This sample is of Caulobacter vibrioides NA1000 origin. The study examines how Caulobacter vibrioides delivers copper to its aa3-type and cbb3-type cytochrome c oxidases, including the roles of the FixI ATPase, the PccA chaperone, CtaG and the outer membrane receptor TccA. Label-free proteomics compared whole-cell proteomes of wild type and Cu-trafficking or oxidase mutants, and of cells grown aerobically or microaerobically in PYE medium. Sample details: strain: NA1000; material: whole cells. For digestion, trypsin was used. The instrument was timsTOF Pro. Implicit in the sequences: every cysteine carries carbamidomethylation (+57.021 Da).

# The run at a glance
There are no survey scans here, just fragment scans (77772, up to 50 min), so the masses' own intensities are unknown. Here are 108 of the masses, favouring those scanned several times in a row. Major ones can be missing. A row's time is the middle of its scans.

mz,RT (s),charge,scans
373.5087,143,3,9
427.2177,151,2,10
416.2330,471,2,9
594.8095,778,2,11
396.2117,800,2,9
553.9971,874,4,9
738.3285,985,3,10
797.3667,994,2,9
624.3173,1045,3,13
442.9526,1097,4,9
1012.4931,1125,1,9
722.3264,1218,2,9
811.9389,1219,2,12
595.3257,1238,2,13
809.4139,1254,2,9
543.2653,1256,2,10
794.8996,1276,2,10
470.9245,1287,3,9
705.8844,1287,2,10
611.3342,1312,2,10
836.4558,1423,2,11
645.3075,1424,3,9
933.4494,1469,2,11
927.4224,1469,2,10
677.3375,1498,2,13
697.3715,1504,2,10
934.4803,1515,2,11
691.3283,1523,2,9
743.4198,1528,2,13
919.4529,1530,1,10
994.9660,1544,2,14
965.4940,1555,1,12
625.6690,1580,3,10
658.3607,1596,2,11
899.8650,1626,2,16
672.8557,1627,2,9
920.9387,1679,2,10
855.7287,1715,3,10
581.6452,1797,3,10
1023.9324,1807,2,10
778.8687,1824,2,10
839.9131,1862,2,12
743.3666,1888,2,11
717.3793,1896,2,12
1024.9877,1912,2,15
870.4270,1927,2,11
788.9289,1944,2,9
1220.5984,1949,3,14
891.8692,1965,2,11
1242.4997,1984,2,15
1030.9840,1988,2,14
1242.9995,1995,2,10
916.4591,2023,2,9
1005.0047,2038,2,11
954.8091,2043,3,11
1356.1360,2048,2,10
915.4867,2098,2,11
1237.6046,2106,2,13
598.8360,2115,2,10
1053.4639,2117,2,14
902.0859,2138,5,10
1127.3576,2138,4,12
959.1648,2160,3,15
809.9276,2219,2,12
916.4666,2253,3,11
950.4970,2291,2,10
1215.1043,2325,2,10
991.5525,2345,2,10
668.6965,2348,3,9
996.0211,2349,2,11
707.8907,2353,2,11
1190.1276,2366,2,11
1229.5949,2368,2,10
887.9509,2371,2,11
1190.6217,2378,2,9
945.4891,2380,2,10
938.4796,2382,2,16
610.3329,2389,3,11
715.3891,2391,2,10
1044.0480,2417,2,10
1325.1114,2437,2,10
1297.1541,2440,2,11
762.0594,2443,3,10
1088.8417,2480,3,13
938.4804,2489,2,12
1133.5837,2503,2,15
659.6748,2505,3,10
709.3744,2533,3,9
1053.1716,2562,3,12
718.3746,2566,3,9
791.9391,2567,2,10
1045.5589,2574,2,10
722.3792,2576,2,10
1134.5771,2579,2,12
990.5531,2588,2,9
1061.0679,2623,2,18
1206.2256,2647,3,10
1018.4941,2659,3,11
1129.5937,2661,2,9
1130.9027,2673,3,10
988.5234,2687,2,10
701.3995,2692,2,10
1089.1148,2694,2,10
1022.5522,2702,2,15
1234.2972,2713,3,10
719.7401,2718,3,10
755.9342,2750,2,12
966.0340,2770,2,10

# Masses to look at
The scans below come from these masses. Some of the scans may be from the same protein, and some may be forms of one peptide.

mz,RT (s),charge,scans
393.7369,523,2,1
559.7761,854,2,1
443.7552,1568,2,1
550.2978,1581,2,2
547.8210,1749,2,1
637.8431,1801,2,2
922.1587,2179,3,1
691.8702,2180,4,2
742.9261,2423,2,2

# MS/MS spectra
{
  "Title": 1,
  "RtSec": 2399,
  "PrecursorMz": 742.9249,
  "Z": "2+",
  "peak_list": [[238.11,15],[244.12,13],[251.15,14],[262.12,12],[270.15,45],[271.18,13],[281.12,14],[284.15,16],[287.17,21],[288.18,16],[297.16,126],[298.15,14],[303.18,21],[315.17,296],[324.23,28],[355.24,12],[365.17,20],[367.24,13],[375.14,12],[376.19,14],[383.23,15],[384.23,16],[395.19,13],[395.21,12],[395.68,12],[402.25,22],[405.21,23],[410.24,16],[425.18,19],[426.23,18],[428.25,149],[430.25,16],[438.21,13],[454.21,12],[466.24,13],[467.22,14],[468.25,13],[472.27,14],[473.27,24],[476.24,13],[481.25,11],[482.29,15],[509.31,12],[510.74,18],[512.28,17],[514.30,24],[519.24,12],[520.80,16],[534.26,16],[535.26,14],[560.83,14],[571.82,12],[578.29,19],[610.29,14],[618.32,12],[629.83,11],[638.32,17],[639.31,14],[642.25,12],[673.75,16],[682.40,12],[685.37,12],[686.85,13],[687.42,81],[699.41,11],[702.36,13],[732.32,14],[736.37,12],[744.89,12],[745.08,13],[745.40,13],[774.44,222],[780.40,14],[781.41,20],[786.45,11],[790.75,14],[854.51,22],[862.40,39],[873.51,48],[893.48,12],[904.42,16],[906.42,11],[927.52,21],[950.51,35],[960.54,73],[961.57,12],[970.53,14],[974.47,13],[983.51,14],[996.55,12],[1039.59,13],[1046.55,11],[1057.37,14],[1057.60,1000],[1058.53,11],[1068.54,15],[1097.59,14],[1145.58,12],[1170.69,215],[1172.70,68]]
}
Peptide: NSILPSVSTLAVGAR
Reliability: 0.99
Close rivals: none
Annotation:
303.18 y3
687.42 y7
774.44 y8
873.51 y9
960.54 y10
1057.60 y11
1170.69 y12
315.17 b3
428.25 b4
384.23 y4-H2O
472.27 y10-NH3^2
1039.59 y11-H2O
520.80 y11-NH3^2
297.16 b3-H2O
410.24 b4-H2O
781.41 b8-NH3
287.17 a3
324.23 internal ILP

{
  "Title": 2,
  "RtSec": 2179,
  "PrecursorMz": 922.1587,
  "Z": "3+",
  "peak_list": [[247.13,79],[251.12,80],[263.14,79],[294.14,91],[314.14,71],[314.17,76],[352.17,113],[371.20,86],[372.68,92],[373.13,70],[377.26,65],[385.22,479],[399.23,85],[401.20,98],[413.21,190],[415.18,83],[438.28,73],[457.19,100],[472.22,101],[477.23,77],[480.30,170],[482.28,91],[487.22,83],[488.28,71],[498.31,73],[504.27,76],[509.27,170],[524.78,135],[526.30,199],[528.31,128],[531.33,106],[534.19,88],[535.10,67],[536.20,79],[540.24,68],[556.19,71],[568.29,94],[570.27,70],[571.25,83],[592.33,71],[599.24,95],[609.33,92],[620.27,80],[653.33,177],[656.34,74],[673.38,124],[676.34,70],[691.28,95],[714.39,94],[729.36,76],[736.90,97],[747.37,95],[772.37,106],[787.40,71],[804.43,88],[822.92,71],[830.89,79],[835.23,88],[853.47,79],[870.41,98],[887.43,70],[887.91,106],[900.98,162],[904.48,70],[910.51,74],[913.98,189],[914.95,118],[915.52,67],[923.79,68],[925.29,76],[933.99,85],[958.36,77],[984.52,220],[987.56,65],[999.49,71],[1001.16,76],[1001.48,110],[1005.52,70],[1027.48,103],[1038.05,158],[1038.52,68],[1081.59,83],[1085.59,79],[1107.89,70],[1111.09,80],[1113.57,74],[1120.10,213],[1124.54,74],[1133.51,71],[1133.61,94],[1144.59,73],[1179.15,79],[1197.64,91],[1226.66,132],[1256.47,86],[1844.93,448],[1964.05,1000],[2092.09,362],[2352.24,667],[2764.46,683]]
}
Peptide: AGGQVLFQPNAEVVHLGHTSLEHPVK
Reliability: 0.90
Close rivals: none
Annotation:
480.30 y4
609.33 y5
910.51 y8
933.99 y17^2
1964.05 y18
2092.09 y19
1120.10 y20^2
2352.24 y21
314.14 b4
413.21 b5
526.30 b6
673.38 b7
1038.05 y19-NH3^2
1111.09 y20-H2O^2
509.27 b6-NH3
656.34 b7-NH3
498.31 a6
2764.46 p

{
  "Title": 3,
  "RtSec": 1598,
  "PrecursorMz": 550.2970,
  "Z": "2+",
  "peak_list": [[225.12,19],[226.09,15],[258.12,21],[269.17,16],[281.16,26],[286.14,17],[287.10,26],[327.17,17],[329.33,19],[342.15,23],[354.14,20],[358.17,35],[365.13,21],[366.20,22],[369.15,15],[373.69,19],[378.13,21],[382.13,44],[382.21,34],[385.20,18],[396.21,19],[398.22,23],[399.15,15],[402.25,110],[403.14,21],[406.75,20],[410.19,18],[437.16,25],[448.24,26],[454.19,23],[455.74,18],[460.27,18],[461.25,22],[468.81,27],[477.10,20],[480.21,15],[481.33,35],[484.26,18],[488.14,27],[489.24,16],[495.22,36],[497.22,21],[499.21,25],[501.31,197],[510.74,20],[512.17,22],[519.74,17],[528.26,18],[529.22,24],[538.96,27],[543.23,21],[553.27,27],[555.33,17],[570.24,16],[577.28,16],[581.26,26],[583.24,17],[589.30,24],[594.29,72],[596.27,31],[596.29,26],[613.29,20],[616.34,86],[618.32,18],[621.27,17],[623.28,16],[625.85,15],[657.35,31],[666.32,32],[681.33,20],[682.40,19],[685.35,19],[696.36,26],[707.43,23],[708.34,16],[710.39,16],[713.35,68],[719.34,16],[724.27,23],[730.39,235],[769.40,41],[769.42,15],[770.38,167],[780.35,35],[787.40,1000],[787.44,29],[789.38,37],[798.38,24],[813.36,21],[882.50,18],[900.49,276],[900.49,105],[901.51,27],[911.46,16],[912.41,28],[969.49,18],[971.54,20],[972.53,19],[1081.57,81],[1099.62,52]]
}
Peptide: GAALGNDVNLR
Reliability: 0.99
Close rivals: none
Annotation:
402.25 y3
501.31 y4
616.34 y5
730.39 y6
787.40 y7
900.49 y8
971.54 y9
484.26 b6
713.35 y6-NH3
769.40 y7-H2O
770.38 y7-NH3
385.20 y7-H2O^2
581.26 b7-H2O
681.33 b8-NH3
287.10 internal GND

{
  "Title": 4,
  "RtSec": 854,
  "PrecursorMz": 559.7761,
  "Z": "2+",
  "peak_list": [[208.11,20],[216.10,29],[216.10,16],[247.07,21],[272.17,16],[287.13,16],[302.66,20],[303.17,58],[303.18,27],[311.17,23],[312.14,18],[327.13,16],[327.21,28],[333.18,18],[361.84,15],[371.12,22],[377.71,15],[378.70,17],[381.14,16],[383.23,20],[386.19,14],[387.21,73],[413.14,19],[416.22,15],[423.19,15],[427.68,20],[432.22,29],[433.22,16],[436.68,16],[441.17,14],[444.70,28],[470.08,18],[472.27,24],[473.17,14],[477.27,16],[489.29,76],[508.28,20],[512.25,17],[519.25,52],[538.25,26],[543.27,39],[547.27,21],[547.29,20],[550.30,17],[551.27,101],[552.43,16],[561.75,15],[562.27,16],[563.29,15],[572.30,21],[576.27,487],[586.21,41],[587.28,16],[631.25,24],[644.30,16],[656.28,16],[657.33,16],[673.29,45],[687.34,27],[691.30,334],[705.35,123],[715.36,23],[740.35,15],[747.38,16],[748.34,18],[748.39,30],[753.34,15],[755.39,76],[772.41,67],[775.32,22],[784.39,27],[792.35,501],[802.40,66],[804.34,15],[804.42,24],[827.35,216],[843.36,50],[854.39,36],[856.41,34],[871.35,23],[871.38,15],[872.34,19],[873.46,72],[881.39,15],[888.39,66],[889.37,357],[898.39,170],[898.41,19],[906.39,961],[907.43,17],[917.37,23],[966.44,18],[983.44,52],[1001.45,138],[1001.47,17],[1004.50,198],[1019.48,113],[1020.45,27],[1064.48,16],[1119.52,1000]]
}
Peptide: VLNTDGSEQR
Reliability: 0.99
Close rivals: none
Annotation:
303.17 y2
432.22 y3
519.25 y4
576.27 y5
691.30 y6
792.35 y7
906.39 y8
1019.48 y9
327.21 b3
543.27 b5
687.34 b7
673.29 y6-H2O
775.32 y7-NH3
888.39 y8-H2O
889.37 y8-NH3
444.70 y8-H2O^2
1001.47 y9-H2O
551.27 p-NH3^2

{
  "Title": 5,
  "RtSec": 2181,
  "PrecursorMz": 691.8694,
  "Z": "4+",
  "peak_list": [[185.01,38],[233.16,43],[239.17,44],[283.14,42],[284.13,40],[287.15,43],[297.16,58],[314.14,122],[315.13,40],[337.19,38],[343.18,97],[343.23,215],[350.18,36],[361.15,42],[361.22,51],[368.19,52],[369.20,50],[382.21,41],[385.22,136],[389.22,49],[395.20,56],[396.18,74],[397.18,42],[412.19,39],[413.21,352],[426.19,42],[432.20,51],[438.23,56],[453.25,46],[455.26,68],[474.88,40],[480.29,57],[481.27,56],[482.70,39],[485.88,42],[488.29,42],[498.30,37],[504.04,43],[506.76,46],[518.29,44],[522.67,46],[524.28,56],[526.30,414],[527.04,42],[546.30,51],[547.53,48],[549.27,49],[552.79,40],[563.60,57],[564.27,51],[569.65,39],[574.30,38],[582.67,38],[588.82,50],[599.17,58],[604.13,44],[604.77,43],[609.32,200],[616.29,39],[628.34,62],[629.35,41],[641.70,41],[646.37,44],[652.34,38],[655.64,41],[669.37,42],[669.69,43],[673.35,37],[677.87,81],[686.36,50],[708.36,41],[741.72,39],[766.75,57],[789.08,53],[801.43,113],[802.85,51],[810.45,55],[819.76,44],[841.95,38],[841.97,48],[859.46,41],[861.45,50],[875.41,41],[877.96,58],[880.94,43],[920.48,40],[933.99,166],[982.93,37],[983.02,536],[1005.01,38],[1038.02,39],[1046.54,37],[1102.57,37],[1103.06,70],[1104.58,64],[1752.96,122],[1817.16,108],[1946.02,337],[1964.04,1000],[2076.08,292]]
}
The same neutral mass as scan 2, in a different charge state and at about the same time. The peaks in common include scan 2's b4, b5, b6, y4, y17^2 and y18.
Peptide: AGGQVLFQPNAEVVHLGHTSLEHPVK
Reliability: 0.99
Close rivals: none
Annotation:
343.23 y3
480.29 y4
524.28 y9^2
1104.58 y10
552.79 y10^2
677.87 y12^2
518.29 y14^3
1752.96 y16
933.99 y17^2
1964.04 y18
1046.54 y19^2
314.14 b4
413.21 b5
526.30 b6
673.35 b7
801.43 b8
859.46 b17^2
1946.02 y18-H2O
1038.02 y19-NH3^2
395.20 b5-H2O
396.18 b5-NH3
498.30 a6
283.14 internal PNA
315.13 internal NAE

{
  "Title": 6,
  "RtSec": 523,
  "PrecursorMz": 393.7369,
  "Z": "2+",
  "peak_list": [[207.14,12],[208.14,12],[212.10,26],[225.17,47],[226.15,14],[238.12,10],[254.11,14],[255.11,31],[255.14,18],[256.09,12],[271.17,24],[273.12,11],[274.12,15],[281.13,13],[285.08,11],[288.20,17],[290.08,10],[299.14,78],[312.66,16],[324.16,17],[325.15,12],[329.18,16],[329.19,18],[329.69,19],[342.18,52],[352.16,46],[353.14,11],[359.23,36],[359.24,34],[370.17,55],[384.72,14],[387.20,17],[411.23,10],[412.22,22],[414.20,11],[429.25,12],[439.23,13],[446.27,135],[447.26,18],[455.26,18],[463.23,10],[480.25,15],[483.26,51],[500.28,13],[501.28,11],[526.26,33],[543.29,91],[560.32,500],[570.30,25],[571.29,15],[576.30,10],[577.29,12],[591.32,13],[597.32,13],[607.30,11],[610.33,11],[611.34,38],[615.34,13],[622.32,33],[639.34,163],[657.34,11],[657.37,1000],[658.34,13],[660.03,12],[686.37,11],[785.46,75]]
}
Peptide: unassigned

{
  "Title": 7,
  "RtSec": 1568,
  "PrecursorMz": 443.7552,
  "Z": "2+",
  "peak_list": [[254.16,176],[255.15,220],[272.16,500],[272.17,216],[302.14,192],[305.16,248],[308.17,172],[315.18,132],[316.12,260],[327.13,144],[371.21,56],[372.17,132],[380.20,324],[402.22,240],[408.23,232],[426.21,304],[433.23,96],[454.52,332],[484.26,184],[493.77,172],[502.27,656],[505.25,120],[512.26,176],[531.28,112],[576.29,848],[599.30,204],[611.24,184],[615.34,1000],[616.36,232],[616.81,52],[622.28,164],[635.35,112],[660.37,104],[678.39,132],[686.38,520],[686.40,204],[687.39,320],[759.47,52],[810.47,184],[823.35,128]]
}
Peptide: SLALTEPR
Reliability: 0.98
Close rivals: none
Annotation:
272.17 y2
502.27 y4
308.17 y5^2
686.38 y6
272.16 b3
615.34 b6
255.15 y2-NH3
484.26 y4-H2O

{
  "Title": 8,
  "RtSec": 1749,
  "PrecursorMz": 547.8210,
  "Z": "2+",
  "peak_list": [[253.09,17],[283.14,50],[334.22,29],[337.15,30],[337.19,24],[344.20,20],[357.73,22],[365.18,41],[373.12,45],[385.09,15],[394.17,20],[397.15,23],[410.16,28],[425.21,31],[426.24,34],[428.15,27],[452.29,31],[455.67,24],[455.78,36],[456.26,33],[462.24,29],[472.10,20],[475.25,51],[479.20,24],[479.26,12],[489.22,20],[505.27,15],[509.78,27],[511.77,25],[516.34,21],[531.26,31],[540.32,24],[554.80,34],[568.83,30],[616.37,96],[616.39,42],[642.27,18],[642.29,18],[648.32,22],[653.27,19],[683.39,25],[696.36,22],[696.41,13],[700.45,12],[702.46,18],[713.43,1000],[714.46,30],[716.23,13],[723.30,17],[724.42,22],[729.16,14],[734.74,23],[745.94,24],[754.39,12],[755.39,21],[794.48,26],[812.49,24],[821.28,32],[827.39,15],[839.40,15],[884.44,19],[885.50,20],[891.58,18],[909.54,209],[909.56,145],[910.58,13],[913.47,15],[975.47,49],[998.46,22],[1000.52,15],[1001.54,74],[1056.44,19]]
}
Peptide: GQPVPTIVGAR
Reliability: 0.90
Close rivals: none
Annotation:
616.37 y6
713.43 y7
812.49 y8
909.56 y9
283.14 b3
479.26 b5
696.41 y7-NH3
794.48 y8-H2O
365.18 b4-NH3
462.24 b5-NH3

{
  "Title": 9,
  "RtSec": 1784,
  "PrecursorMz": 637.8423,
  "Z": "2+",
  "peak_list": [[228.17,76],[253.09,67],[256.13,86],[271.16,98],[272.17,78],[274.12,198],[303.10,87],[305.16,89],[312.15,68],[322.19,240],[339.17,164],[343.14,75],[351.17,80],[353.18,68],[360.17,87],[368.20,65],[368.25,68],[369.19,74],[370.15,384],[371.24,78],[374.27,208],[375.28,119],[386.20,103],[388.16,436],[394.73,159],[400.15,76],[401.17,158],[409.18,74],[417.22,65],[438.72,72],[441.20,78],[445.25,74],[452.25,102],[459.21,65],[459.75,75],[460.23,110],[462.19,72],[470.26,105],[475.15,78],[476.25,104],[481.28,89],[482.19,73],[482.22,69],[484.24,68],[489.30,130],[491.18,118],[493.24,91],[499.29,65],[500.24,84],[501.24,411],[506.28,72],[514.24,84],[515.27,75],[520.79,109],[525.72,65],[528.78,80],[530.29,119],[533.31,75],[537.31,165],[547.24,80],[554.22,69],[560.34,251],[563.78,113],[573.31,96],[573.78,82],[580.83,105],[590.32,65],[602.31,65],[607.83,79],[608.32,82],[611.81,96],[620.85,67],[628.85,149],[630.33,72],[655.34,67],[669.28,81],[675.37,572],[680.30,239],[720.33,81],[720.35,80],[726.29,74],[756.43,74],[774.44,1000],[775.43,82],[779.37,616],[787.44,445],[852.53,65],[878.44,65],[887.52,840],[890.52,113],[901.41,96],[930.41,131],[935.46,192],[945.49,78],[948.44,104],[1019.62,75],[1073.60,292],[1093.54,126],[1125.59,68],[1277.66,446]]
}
Peptide: none found

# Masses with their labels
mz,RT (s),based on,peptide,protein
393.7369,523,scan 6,unknown,-
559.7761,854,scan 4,VLNTDGSEQR,Rhamnosyl transferase (A0A0H3C6Z5)
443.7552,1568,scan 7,SLALTEPR,Rhamnosyl transferase (A0A0H3C6Z5)
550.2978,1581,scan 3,GAALGNDVNLR,xylX
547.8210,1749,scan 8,GQPVPTIVGAR,Rhamnosyl transferase (A0A0H3C6Z5)
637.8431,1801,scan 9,unknown,-
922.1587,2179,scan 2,AGGQVLFQPNAEVVHLGHTSLEHPVK,Rhamnosyl transferase (A0A0H3C6Z5)
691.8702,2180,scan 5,AGGQVLFQPNAEVVHLGHTSLEHPVK,Rhamnosyl transferase (A0A0H3C6Z5)
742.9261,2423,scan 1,NSILPSVSTLAVGAR,Rhamnosyl transferase (A0A0H3C6Z5)

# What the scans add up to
- Scans 1, 2, 4, 5, 7 and 8: 5 peptides of Rhamnosyl transferase (CCNA_00497, A0A0H3C6Z5). These scans cover residues 2-16, 68-75, 126-146 and 232-257 of its 308 residues.